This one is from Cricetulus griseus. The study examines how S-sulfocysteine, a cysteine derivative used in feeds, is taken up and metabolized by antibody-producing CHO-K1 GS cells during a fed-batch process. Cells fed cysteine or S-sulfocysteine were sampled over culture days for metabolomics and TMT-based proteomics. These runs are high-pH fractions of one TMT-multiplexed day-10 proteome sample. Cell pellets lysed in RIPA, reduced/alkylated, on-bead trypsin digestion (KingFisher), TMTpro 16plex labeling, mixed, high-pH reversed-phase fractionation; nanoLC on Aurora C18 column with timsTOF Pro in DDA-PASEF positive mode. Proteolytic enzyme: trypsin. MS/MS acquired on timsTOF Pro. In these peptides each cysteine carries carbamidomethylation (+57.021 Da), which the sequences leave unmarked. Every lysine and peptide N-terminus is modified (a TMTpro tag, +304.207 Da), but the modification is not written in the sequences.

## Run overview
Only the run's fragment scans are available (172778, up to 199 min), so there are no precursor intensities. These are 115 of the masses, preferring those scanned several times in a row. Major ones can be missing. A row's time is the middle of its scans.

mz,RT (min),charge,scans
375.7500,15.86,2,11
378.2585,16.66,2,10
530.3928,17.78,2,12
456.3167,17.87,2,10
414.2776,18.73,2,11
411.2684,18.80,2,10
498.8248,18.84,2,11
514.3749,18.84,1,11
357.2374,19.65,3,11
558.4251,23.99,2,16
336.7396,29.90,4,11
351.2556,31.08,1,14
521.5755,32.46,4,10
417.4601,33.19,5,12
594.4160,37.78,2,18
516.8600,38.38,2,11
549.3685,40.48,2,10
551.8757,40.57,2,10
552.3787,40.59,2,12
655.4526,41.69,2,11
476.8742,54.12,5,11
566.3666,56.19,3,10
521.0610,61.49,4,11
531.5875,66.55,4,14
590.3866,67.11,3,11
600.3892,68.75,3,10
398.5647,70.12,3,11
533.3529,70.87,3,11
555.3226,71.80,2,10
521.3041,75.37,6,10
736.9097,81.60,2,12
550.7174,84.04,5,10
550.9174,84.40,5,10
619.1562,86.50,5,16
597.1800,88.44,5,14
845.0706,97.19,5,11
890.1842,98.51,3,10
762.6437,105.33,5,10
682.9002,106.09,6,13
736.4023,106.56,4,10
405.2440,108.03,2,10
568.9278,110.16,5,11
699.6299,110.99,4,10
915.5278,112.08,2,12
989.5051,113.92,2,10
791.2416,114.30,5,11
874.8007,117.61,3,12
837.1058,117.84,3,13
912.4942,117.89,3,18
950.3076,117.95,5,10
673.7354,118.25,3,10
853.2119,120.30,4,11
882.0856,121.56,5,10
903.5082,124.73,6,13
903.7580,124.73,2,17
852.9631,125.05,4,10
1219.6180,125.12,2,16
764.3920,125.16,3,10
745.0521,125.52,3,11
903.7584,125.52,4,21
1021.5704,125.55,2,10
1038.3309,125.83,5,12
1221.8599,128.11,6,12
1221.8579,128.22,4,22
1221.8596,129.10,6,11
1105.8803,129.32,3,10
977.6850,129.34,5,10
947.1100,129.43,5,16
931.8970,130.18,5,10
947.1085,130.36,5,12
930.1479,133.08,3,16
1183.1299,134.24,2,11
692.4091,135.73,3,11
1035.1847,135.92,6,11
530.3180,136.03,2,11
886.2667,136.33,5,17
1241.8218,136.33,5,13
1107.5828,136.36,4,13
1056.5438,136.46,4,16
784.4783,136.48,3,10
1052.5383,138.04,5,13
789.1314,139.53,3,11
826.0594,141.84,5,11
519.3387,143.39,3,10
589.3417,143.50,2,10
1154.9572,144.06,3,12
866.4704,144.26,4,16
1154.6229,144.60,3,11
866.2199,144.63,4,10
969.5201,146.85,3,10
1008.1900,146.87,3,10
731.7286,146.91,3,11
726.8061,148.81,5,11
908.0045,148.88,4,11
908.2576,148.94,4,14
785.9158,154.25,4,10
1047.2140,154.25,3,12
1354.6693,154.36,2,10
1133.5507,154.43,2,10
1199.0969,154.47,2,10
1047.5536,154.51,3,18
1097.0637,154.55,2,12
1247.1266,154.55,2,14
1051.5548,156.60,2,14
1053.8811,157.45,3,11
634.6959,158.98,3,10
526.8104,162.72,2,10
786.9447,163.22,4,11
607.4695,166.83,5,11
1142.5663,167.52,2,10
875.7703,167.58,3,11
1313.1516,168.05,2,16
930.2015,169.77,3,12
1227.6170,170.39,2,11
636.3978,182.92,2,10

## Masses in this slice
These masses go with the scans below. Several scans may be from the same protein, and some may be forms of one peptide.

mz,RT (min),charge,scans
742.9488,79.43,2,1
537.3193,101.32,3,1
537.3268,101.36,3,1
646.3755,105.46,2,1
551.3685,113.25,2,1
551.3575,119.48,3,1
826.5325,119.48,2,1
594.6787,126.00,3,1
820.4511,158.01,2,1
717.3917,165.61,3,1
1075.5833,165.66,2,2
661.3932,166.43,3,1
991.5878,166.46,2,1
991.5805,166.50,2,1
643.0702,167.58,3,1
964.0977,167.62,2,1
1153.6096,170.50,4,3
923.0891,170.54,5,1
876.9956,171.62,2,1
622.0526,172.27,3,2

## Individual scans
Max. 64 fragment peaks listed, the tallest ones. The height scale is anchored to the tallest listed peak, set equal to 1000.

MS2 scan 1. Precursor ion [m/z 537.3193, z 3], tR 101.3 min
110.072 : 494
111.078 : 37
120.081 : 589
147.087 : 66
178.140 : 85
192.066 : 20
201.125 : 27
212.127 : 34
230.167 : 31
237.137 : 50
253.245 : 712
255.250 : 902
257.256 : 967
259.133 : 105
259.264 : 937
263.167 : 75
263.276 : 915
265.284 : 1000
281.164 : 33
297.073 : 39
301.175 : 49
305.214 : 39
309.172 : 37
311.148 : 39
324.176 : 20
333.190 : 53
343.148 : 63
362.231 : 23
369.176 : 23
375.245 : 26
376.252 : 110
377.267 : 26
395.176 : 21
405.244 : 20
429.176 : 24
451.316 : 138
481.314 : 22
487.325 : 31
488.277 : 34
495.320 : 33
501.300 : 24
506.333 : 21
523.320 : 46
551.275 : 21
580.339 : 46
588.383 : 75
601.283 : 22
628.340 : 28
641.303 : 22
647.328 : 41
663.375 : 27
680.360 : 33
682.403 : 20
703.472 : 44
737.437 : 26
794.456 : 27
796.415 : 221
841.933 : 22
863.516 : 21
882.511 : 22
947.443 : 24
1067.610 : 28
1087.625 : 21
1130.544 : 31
Possible identities:
#1 AFGTDILHK | 50%
#2 something unlisted | 50%
Assignments:
* 110.072 = Imm-H
* 120.081 = Imm-F
* 305.214 = intact tag
* 376.252 = b1
* 451.316 = y1
* 495.320 = a2
* 523.320 = b2
* 580.339 = b3
* 588.383 = y2
* 663.375 = b4-H2O
* 796.415 = b5
* 1087.625 = y7

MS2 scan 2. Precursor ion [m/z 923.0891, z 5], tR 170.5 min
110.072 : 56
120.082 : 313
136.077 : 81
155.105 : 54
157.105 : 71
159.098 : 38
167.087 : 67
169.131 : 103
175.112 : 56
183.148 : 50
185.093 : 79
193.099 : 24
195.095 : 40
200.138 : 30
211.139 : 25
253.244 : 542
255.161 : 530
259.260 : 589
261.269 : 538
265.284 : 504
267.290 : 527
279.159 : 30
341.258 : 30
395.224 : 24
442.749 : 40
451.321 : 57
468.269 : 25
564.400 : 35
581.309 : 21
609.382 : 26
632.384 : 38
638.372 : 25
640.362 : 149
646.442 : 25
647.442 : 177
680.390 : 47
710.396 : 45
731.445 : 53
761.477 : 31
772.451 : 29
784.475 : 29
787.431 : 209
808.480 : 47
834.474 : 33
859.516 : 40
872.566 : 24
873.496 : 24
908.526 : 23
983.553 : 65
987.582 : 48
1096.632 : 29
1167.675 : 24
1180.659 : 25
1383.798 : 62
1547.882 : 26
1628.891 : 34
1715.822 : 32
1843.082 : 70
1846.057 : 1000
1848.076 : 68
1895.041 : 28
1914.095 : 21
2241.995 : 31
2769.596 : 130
Possible identities:
#1 STFFPVLPSVQNLAHPPEVVMTDFQTLDGSQYNPVK | 60%
#2 something unlisted | 40%
Assignments:
* 110.072 = Imm-H
* 120.082 = Imm-F
* 136.077 = Imm-Y
* 451.321 = y1
* 640.362 = b3
* 647.442 = y3
* 761.477 = y4
* 787.431 = b4
* 983.553 = b6
* 1096.632 = b7

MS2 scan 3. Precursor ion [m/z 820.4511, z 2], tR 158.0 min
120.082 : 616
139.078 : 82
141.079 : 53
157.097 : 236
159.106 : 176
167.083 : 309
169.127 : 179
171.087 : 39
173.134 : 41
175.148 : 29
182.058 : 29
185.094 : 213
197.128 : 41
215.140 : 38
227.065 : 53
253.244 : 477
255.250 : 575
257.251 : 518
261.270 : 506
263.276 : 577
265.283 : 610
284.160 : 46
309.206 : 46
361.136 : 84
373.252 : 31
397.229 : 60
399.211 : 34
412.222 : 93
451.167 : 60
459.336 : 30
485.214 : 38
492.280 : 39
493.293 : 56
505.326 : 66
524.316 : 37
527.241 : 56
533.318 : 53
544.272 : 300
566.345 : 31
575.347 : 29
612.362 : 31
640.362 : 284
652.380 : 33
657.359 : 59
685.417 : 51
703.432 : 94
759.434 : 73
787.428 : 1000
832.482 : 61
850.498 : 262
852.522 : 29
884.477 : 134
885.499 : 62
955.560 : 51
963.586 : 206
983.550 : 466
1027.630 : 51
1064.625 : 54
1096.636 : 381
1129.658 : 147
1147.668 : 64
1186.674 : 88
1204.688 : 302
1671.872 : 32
Possible identities:
#1 STFFPVLPSVQN | 98%
Assignments:
* 120.082 = Imm-F
* 284.160 = internal PSV
* 493.293 = b2
* 527.241 = y5-NH3
* 544.272 = y5
* 612.362 = a3
* 640.362 = b3
* 657.359 = y6
* 759.434 = a4
* 787.428 = b4
* 884.477 = b5
* 955.560 = a6
* 983.550 = b6
* 1096.636 = b7

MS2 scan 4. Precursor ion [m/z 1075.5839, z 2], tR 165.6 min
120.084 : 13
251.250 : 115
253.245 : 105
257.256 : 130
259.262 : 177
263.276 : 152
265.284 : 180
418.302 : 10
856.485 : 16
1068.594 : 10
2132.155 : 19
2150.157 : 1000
Possible identities:
#1 LFGFSPAWDLTCK | 60%
#2 something unlisted | 40%
Assignments:
* 418.302 = b1
* 856.485 = b5
* 2150.157 = precursor

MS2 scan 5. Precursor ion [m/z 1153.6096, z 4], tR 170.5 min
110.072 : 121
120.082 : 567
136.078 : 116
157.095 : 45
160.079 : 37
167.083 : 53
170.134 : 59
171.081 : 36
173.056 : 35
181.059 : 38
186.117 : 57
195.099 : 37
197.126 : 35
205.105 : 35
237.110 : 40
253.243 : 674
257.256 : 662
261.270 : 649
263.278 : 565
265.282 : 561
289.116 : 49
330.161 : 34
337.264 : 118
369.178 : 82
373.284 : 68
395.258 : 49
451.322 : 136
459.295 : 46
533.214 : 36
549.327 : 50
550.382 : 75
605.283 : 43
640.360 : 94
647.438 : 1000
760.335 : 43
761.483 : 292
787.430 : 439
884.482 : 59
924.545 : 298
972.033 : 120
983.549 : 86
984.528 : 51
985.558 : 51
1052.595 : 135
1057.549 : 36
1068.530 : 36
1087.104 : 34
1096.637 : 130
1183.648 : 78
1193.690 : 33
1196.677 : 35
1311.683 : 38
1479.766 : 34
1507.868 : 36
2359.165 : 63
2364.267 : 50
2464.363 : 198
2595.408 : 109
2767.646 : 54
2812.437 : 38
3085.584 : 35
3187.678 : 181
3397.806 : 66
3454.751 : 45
Compared with scan 3, this peptide measures about 2971.52 Da heavier. Recurring here: scan 3's b3, b4, b5, b6 and b7.
Possible identities:
#1 STFFPVLPSVQNLAHPPEVVMTDFQTLDGSQYNPVK | 99%
Assignments:
* 110.072 = Imm-H
* 120.082 = Imm-F
* 136.078 = Imm-Y
* 173.056 = internal DG
* 197.126 = internal PV
* 451.322 = y1
* 550.382 = y2
* 640.360 = b3
* 647.438 = y3
* 761.483 = y4
* 787.430 = b4
* 884.482 = b5
* 924.545 = y5
* 972.033 = b15^2
* 983.549 = b6
* 1052.595 = y6
* 1096.637 = b7
* 1193.690 = b8
* 1196.677 = y8
* 1311.683 = y9
* 1479.766 = b24^2
* 1507.868 = b11
* 2464.363 = b20
* 2595.408 = b21
* 3187.678 = b26
* 3397.806 = b28-H2O
* 3454.751 = b29-H2O

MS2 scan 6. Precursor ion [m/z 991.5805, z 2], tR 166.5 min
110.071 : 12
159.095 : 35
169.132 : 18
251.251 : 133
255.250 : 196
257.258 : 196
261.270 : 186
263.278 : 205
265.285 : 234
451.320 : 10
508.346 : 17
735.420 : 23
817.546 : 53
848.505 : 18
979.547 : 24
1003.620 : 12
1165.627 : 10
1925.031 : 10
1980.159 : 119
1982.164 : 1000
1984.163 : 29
Possible identities:
#1 TLTDIMWPVIGK | 90%
Assignments:
* 451.320 = y1
* 508.346 = y2
* 735.420 = b4
* 817.546 = y5
* 848.505 = b5
* 979.547 = b6
* 1003.620 = y6
* 1165.627 = b7
* 1982.164 = precursor

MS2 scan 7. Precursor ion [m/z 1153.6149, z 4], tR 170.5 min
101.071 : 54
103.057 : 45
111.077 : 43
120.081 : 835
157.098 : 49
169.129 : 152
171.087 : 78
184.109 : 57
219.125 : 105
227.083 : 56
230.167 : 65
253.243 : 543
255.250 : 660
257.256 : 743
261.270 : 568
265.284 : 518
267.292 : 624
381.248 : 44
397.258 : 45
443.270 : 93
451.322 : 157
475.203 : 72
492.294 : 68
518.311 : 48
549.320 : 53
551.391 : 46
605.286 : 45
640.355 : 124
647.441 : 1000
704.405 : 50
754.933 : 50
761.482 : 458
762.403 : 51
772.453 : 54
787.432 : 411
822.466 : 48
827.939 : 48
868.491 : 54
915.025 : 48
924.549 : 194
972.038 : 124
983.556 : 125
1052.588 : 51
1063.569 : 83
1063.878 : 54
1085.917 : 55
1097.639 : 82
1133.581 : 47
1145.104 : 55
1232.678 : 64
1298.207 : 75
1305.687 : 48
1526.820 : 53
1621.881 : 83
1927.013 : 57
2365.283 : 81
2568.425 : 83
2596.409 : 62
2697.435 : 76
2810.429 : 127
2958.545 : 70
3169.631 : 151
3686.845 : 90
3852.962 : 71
Same precursor as scan 5 and at about the same time. Recurring here: scan 5's b4, b6, b15^2, y1, y3, y4, y5 and y6.
Possible identities:
#1 STFFPVLPSVQNLAHPPEVVMTDFQTLDGSQYNPVK | 90%
Assignments:
* 101.071 = Imm-Q
* 120.081 = Imm-F
* 381.248 = y4^2
* 451.322 = y1
* 640.355 = b3
* 647.441 = y3
* 761.482 = y4
* 787.432 = b4
* 924.549 = y5
* 972.038 = b15^2
* 983.556 = b6
* 1052.588 = y6
* 1232.678 = b20^2
* 1298.207 = b21^2
* 1621.881 = b12
* 2365.283 = b19
* 2958.545 = b24
* 3169.631 = b26-H2O

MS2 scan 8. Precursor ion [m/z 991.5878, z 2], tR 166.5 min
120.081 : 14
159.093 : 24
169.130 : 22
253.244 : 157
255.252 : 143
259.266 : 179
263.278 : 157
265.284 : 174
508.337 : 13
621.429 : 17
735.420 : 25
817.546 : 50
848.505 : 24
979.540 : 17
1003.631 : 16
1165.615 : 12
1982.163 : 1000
Same precursor as scan 6 and at about the same time. Recurring here: scan 6's b4, b5, b6, b7, y2, y5 and y6.
Possible identities:
#1 TLTDIMWPVIGK | 90%
Assignments:
* 159.093 = Imm-W
* 508.337 = y2
* 621.429 = y3
* 735.420 = b4
* 817.546 = y5
* 848.505 = b5
* 979.540 = b6
* 1003.631 = y6
* 1165.615 = b7
* 1982.163 = precursor

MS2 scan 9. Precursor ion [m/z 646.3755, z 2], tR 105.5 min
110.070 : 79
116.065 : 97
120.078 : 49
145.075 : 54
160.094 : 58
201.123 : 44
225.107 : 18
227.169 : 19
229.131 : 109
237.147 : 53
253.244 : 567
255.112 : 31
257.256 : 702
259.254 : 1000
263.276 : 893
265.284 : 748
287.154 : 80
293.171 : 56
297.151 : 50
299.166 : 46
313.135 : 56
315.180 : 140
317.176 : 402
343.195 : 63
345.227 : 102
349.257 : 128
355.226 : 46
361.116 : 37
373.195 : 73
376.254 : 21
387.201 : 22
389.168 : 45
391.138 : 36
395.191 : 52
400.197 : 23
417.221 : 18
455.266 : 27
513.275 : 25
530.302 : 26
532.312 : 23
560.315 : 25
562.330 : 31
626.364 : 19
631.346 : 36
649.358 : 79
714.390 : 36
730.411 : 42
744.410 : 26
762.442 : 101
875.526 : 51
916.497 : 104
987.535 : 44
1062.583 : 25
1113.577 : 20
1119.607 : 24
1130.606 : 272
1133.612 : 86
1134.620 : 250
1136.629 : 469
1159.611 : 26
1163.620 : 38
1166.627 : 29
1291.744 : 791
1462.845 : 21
Possible identities:
#1 AWSLLQNR | 90%
Assignments:
* 376.254 = b1
* 400.197 = y3-NH3
* 417.221 = y3
* 513.275 = y4-NH3
* 530.302 = y4
* 562.330 = b2
* 626.364 = y5-NH3
* 631.346 = b3-H2O
* 649.358 = b3
* 730.411 = y6
* 762.442 = b4
* 875.526 = b5
* 916.497 = y7
* 1291.744 = precursor

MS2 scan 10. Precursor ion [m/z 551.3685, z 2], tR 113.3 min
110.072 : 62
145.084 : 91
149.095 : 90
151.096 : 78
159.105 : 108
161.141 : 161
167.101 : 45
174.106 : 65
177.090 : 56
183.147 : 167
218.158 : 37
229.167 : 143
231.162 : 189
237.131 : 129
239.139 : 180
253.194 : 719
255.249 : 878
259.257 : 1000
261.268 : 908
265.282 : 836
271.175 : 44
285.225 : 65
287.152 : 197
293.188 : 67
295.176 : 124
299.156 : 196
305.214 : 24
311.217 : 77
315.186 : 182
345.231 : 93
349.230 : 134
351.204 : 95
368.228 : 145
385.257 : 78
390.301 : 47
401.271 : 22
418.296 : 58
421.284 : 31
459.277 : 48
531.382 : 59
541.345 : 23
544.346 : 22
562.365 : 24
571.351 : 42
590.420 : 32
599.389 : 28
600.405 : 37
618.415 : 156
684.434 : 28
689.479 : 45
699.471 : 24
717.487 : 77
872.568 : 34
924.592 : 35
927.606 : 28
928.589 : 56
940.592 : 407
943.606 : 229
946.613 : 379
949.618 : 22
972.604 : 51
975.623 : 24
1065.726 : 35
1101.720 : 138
Possible identities:
#1 LLSVPLR | 90%
Assignments:
* 271.175 = y2-NH3
* 305.214 = intact tag
* 368.228 = y3-NH3
* 385.257 = y3
* 390.301 = a1
* 418.296 = b1
* 531.382 = b2
* 571.351 = y5
* 590.420 = a3
* 600.405 = b3-H2O
* 618.415 = b3
* 684.434 = y6
* 699.471 = b4-H2O
* 717.487 = b4
* 927.606 = b6

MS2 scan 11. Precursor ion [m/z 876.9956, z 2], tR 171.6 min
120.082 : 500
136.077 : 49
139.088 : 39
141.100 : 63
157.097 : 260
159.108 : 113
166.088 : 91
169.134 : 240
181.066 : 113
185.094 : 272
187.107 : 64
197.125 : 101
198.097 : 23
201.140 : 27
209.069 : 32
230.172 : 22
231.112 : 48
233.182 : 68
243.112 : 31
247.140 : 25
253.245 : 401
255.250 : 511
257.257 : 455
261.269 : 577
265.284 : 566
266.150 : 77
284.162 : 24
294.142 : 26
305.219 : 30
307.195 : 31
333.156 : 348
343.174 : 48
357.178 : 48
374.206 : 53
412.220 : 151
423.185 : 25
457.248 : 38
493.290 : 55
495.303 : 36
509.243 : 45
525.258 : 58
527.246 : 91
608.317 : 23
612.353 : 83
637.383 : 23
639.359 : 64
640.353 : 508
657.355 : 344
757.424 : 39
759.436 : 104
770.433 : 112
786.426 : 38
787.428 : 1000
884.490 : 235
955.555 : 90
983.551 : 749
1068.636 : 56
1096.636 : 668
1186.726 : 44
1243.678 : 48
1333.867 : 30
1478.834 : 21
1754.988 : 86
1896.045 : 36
Compared with scan 3, the neutral mass is about 113.09 Da heavier. Shared peaks include scan 3's b2, b3, b4, b5, b6 and b7. Shifted by that mass: scan 3's y5 to 657.355 (y6 here), y6 to 770.433 (y7 here).
Possible identities:
#1 STFFPVLPSVQNL | 99%
Assignments:
* 120.082 = Imm-F
* 187.107 = internal SV
* 266.150 = internal PSV-H2O
* 284.162 = internal PSV
* 357.178 = y3-NH3
* 374.206 = y3
* 412.220 = internal PSVQ
* 493.290 = b2
* 640.353 = b3
* 657.355 = y6
* 759.436 = a4
* 770.433 = y7
* 787.428 = b4
* 884.490 = b5
* 955.555 = a6
* 983.551 = b6
* 1068.636 = a7
* 1096.636 = b7
* 1243.678 = y11-NH3

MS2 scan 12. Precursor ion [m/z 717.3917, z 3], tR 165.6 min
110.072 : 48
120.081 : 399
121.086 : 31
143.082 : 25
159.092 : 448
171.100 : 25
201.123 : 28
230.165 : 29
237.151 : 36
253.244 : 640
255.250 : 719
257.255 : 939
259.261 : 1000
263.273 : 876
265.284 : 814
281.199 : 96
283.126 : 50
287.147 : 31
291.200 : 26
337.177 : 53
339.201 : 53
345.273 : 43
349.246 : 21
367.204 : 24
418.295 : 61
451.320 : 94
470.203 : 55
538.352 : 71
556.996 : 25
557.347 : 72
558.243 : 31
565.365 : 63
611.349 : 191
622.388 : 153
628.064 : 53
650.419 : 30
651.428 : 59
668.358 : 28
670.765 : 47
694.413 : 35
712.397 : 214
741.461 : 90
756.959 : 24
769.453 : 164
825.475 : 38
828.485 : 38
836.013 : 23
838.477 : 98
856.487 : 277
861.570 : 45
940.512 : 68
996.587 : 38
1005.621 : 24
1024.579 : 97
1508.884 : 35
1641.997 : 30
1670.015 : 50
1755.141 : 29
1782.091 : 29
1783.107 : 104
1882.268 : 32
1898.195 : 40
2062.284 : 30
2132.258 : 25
Possible identities:
#1 LFGFSPAWDLTCK | 99%
Assignments:
* 120.081 = Imm-F
* 121.086 = Imm-F 13C
* 159.092 = Imm-W
* 418.295 = b1
* 451.320 = y1
* 470.203 = internal PAWD
* 565.365 = b2
* 611.349 = y2
* 622.388 = b3
* 712.397 = y3
* 741.461 = a4
* 769.453 = b4
* 825.475 = y4
* 838.477 = b5-H2O
* 856.487 = b5
* 940.512 = y5
* 996.587 = a7
* 1024.579 = b7

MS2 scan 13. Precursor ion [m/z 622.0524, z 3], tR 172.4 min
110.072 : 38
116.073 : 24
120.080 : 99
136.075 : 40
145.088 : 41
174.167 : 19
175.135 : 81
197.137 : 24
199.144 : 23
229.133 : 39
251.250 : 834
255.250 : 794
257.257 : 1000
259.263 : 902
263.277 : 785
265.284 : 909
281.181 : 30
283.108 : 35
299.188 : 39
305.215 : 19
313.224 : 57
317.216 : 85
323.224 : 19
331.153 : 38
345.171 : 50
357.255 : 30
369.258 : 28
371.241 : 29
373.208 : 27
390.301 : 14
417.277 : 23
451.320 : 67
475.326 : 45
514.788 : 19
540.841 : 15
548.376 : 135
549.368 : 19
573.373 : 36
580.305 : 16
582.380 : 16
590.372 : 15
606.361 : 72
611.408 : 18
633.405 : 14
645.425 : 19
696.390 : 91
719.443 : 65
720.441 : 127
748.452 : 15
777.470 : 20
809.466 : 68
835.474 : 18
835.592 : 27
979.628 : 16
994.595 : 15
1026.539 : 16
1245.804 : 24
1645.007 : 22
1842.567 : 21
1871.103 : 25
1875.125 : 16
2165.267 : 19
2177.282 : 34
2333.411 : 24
Possible identities:
#1 GIMLLEELLPK | 90%
Assignments:
* 305.215 = intact tag
* 451.320 = y1
* 475.326 = b2
* 548.376 = y2
* 606.361 = b3
* 719.443 = b4

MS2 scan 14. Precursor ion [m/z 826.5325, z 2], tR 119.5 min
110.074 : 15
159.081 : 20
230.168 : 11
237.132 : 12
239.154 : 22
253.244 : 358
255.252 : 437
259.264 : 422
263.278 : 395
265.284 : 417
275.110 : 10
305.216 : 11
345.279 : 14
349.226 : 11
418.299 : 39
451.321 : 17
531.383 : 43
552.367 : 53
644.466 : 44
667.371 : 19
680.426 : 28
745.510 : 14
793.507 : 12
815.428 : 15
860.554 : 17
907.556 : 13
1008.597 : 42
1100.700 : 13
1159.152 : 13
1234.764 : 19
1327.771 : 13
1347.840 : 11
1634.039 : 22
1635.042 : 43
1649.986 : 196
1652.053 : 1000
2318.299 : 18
Possible identities:
#1 ILLTNIQTK | 90%
Assignments:
* 305.216 = intact tag
* 418.299 = b1
* 451.321 = y1
* 531.383 = b2
* 552.367 = y2
* 644.466 = b3
* 680.426 = y3
* 745.510 = b4
* 793.507 = y4
* 907.556 = y5
* 1008.597 = y6
* 1100.700 = b7
* 1234.764 = y8
* 1652.053 = precursor

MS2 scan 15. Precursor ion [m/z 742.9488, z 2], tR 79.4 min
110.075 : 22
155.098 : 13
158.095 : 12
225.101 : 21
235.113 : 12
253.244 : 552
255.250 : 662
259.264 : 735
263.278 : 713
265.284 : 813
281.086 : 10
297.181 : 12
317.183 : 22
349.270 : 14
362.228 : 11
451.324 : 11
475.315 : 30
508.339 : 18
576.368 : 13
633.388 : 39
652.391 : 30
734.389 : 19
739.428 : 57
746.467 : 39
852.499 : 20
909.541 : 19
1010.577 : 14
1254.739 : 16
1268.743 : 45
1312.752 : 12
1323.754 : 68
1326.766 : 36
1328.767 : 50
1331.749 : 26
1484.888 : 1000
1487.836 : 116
Possible identities:
#1 GLTGISGSGK | 90%
Assignments:
* 451.324 = y1
* 475.315 = b2
* 508.339 = y2
* 576.368 = b3
* 633.388 = b4
* 652.391 = y4
* 739.428 = y5
* 746.467 = b5
* 852.499 = y6
* 909.541 = y7
* 1010.577 = y8
* 1484.888 = precursor

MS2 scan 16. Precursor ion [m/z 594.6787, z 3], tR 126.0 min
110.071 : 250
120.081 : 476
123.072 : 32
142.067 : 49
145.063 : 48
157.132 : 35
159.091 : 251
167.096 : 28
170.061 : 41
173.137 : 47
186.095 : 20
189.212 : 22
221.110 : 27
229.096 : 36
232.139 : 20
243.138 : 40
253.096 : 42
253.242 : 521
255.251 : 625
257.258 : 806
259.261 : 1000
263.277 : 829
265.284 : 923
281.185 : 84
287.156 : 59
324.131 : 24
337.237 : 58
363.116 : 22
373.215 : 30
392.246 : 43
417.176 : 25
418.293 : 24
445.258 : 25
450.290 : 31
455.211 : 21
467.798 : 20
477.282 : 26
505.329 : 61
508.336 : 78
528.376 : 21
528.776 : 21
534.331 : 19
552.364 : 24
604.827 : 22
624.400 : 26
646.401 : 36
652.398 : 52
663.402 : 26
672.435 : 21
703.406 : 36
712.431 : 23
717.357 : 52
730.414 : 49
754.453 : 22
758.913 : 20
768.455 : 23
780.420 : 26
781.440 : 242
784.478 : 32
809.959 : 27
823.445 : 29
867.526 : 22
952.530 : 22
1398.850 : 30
Possible identities:
#1 SIFELWGHGK | 90%
Assignments:
* 110.071 = Imm-H
* 120.081 = Imm-F
* 159.091 = Imm-W
* 392.246 = b1
* 505.329 = b2
* 508.336 = y2
* 624.400 = a3
* 652.398 = b3
* 781.440 = b4

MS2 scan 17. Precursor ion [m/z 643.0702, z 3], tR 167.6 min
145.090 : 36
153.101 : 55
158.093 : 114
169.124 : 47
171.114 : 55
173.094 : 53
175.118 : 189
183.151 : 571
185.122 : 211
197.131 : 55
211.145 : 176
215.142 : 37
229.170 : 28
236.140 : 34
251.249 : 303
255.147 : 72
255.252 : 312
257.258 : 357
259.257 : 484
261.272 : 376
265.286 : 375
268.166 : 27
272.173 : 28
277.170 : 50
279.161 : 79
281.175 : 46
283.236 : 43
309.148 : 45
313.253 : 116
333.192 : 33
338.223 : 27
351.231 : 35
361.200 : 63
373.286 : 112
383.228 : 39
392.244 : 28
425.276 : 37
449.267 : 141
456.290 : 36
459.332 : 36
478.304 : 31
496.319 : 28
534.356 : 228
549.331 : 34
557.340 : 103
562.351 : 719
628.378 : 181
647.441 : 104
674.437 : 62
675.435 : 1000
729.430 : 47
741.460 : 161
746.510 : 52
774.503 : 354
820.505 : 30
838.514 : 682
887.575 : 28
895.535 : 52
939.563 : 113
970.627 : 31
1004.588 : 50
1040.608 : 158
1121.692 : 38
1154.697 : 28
Possible identities:
#1 SGLLVLTTPLATLAPR | 99%
Assignments:
* 158.093 = y1-NH3
* 171.114 = internal GL
* 175.118 = y1
* 211.145 = internal PL
* 255.147 = y2-NH3
* 272.173 = y2
* 383.228 = internal TPLA
* 392.244 = b1
* 449.267 = b2
* 456.290 = y4
* 534.356 = a3
* 557.340 = y5
* 562.351 = b3
* 628.378 = y6
* 647.441 = a4
* 675.435 = b4
* 741.460 = y7
* 746.510 = a5
* 774.503 = b5
* 820.505 = y8-H2O
* 838.514 = y8
* 939.563 = y9
* 970.627 = b7-H2O
* 1040.608 = y10

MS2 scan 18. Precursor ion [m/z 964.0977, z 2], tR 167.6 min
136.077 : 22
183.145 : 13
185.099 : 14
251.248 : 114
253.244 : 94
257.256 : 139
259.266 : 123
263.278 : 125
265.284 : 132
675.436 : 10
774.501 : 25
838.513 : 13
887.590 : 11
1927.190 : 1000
Same neutral mass as scan 17, at another charge and at about the same time. The peaks in common include scan 17's b4, b5 and y8.
Possible identities:
#1 SGLLVLTTPLATLAPR | 90%
Assignments:
* 675.436 = b4
* 774.501 = b5
* 838.513 = y8
* 887.590 = b6
* 1927.190 = precursor

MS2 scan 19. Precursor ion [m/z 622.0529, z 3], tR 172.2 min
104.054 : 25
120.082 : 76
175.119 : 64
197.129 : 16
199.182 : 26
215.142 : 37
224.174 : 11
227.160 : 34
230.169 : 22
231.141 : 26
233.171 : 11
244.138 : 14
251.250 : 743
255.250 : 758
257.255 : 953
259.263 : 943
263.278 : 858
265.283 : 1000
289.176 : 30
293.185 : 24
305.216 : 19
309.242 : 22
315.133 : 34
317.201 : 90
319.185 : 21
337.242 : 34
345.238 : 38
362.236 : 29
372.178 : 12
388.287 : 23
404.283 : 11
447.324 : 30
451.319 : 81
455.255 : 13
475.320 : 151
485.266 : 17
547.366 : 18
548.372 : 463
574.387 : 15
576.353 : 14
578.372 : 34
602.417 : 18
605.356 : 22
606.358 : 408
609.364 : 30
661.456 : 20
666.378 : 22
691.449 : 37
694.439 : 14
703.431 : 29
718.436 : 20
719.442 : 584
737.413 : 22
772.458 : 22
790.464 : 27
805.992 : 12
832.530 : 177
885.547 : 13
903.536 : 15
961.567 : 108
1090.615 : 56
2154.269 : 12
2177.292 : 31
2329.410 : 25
Same precursor as scan 13 and at about the same time. Recurring here: that scan's b2, b3, b4, y1 and y2.
Possible identities:
#1 GIMLLEELLPK | 99%
Assignments:
* 104.054 = Imm-M
* 305.216 = intact tag
* 362.236 = b1
* 372.178 = internal LEE
* 447.324 = a2
* 451.319 = y1
* 475.320 = b2
* 548.372 = y2
* 578.372 = a3
* 606.358 = b3
* 661.456 = y3
* 691.449 = a4
* 719.442 = b4
* 832.530 = b5
* 961.567 = b6
* 1090.615 = b7

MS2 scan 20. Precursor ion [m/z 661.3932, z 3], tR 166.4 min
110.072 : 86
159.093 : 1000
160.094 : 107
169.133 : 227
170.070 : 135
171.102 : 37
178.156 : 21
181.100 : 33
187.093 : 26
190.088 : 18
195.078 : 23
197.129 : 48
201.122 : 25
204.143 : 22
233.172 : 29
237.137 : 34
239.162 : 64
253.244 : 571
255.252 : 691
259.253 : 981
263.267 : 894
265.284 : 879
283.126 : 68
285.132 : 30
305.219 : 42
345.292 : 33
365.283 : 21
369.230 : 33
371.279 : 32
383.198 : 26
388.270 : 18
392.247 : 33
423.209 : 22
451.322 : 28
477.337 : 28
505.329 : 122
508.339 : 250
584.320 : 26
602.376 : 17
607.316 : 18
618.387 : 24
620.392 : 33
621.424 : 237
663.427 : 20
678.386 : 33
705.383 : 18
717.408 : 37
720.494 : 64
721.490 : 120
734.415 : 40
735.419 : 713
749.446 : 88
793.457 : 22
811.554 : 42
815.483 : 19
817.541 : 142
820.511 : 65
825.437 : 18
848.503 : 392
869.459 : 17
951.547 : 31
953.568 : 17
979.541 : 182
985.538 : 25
Same neutral mass as scan 8, in a different charge state and at about the same time. The peaks in common include scan 8's b4, b5, b6, y2, y3 and y5.
Possible identities:
#1 TLTDIMWPVIGK | 99%
Assignments:
* 159.093 = Imm-W
* 451.322 = y1
* 508.339 = y2
* 602.376 = b3-H2O
* 620.392 = b3
* 621.424 = y3
* 717.408 = b4-H2O
* 720.494 = y4
* 735.419 = b4
* 817.541 = y5
* 820.511 = a5
* 848.503 = b5
* 951.547 = a6
* 979.541 = b6

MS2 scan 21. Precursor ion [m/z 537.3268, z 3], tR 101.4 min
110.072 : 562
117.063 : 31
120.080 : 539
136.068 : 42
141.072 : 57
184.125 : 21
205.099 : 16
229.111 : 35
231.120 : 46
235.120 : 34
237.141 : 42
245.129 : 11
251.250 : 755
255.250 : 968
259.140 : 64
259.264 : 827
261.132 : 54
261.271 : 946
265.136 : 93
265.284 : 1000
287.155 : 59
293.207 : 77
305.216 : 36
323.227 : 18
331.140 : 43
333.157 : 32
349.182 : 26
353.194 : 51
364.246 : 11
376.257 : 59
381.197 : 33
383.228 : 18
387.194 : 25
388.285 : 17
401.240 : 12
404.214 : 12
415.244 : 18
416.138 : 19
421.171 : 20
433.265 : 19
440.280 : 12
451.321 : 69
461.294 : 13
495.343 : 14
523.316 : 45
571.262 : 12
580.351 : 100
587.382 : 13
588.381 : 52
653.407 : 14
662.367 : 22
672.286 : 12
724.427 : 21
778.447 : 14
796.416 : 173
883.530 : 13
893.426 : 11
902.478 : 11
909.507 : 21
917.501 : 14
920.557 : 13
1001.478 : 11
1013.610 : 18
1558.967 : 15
Possible identities:
#1 AFGTDILHK | 65%
#2 something unlisted | 35%
Assignments:
* 110.072 = Imm-H
* 120.080 = Imm-F
* 305.216 = intact tag
* 376.257 = b1
* 421.171 = internal FGTD
* 451.321 = y1
* 523.316 = b2
* 580.351 = b3
* 588.381 = y2
* 796.416 = b5
* 909.507 = b6
* 1013.610 = y6-NH3

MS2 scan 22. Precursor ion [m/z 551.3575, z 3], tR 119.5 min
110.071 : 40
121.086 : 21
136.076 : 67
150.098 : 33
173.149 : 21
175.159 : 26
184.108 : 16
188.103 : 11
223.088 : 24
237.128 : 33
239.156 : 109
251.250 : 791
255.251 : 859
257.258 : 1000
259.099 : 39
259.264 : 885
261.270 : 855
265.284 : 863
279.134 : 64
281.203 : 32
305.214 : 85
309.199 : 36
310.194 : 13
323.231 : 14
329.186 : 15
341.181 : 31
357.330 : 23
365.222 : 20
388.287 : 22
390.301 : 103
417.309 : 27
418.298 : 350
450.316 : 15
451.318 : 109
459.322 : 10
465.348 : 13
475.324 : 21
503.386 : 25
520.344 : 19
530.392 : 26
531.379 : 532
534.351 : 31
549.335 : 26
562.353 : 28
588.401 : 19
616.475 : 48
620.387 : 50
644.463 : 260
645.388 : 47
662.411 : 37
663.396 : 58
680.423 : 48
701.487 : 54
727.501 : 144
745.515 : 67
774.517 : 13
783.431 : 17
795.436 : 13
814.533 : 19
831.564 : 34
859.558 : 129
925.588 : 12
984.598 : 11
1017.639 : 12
Same neutral mass as scan 14, in a different charge state and at about the same time. Recurring here: that scan's b1, b2, b3, b4, y1 and y3.
Possible identities:
#1 ILLTNIQTK | 99%
Assignments:
* 305.214 = intact tag
* 390.301 = a1
* 418.298 = b1
* 451.318 = y1
* 503.386 = a2
* 531.379 = b2
* 534.351 = y2-H2O
* 616.475 = a3
* 644.463 = b3
* 662.411 = y3-H2O
* 663.396 = y3-NH3
* 680.423 = y3
* 727.501 = b4-H2O
* 745.515 = b4
* 831.564 = a5
* 859.558 = b5

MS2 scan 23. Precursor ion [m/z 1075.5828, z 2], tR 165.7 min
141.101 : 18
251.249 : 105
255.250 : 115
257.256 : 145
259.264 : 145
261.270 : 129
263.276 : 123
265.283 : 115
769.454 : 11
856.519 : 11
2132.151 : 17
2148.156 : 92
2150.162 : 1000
Possible identities:
#1 LFGFSPAWDLTCK | 60%
#2 something unlisted | 40%
Assignments:
* 769.454 = b4
* 2150.162 = precursor

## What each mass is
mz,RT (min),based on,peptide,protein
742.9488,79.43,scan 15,GLTGISGSGK,Coasy
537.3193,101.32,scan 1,AFGTDILHK (uncertain),"Coasy, if the peptide is right"
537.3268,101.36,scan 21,AFGTDILHK (uncertain),"Coasy, if the peptide is right"
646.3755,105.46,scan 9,AWSLLQNR,Coasy
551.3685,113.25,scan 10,LLSVPLR,Apoptosis-associated speck-like protein containing a CARD (A0A061IB78)
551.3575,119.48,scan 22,ILLTNIQTK,Coasy
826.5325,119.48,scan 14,ILLTNIQTK,Coasy
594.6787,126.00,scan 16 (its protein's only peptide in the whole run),SIFELWGHGK,tRNA (guanine(10)-N(2))-methyltransferase TRMT11 (G3I7Y9) (rests on one peptide)
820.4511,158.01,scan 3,STFFPVLPSVQN,Coasy
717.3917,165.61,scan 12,LFGFSPAWDLTCK,Apoptosis-associated speck-like protein containing a CARD (A0A061IB78)
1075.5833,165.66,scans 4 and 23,LFGFSPAWDLTCK (uncertain),"Apoptosis-associated speck-like protein containing a CARD (A0A061IB78), if the peptide is right"
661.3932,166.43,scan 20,TLTDIMWPVIGK,Coasy
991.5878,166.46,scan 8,TLTDIMWPVIGK,Coasy
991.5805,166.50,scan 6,TLTDIMWPVIGK,Coasy
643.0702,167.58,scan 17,SGLLVLTTPLATLAPR,Coasy
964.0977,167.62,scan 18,SGLLVLTTPLATLAPR,Coasy
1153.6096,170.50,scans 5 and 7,STFFPVLPSVQNLAHPPEVVMTDFQTLDGSQYNPVK,Coasy
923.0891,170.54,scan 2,STFFPVLPSVQNLAHPPEVVMTDFQTLDGSQYNPVK (uncertain),"Coasy, if the peptide is right"
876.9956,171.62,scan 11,STFFPVLPSVQNL,Coasy
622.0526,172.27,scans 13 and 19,GIMLLEELLPK,Mitochondrial fission 1 protein (A0A061I7Q0)

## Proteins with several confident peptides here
- Scans 3, 5, 6, 7, 8, 9, 11, 14, 15, 17, 18, 20 and 22: 8 peptides of Bifunctional coenzyme A synthase (Coasy, G3HLX5). These scans cover residues 6-21, 85-129, 361-370, 438-449 and 547-554 of its 563 residues. Scans 1, 2 and 21 may belong here too.
- Scans 10 and 12: 2 peptides of Apoptosis-associated speck-like protein containing a CARD (LOC100757158, A0A061IB78). These scans cover residues 25-31 and 159-171 of its 192 residues. Scans 4 and 23 may belong here too.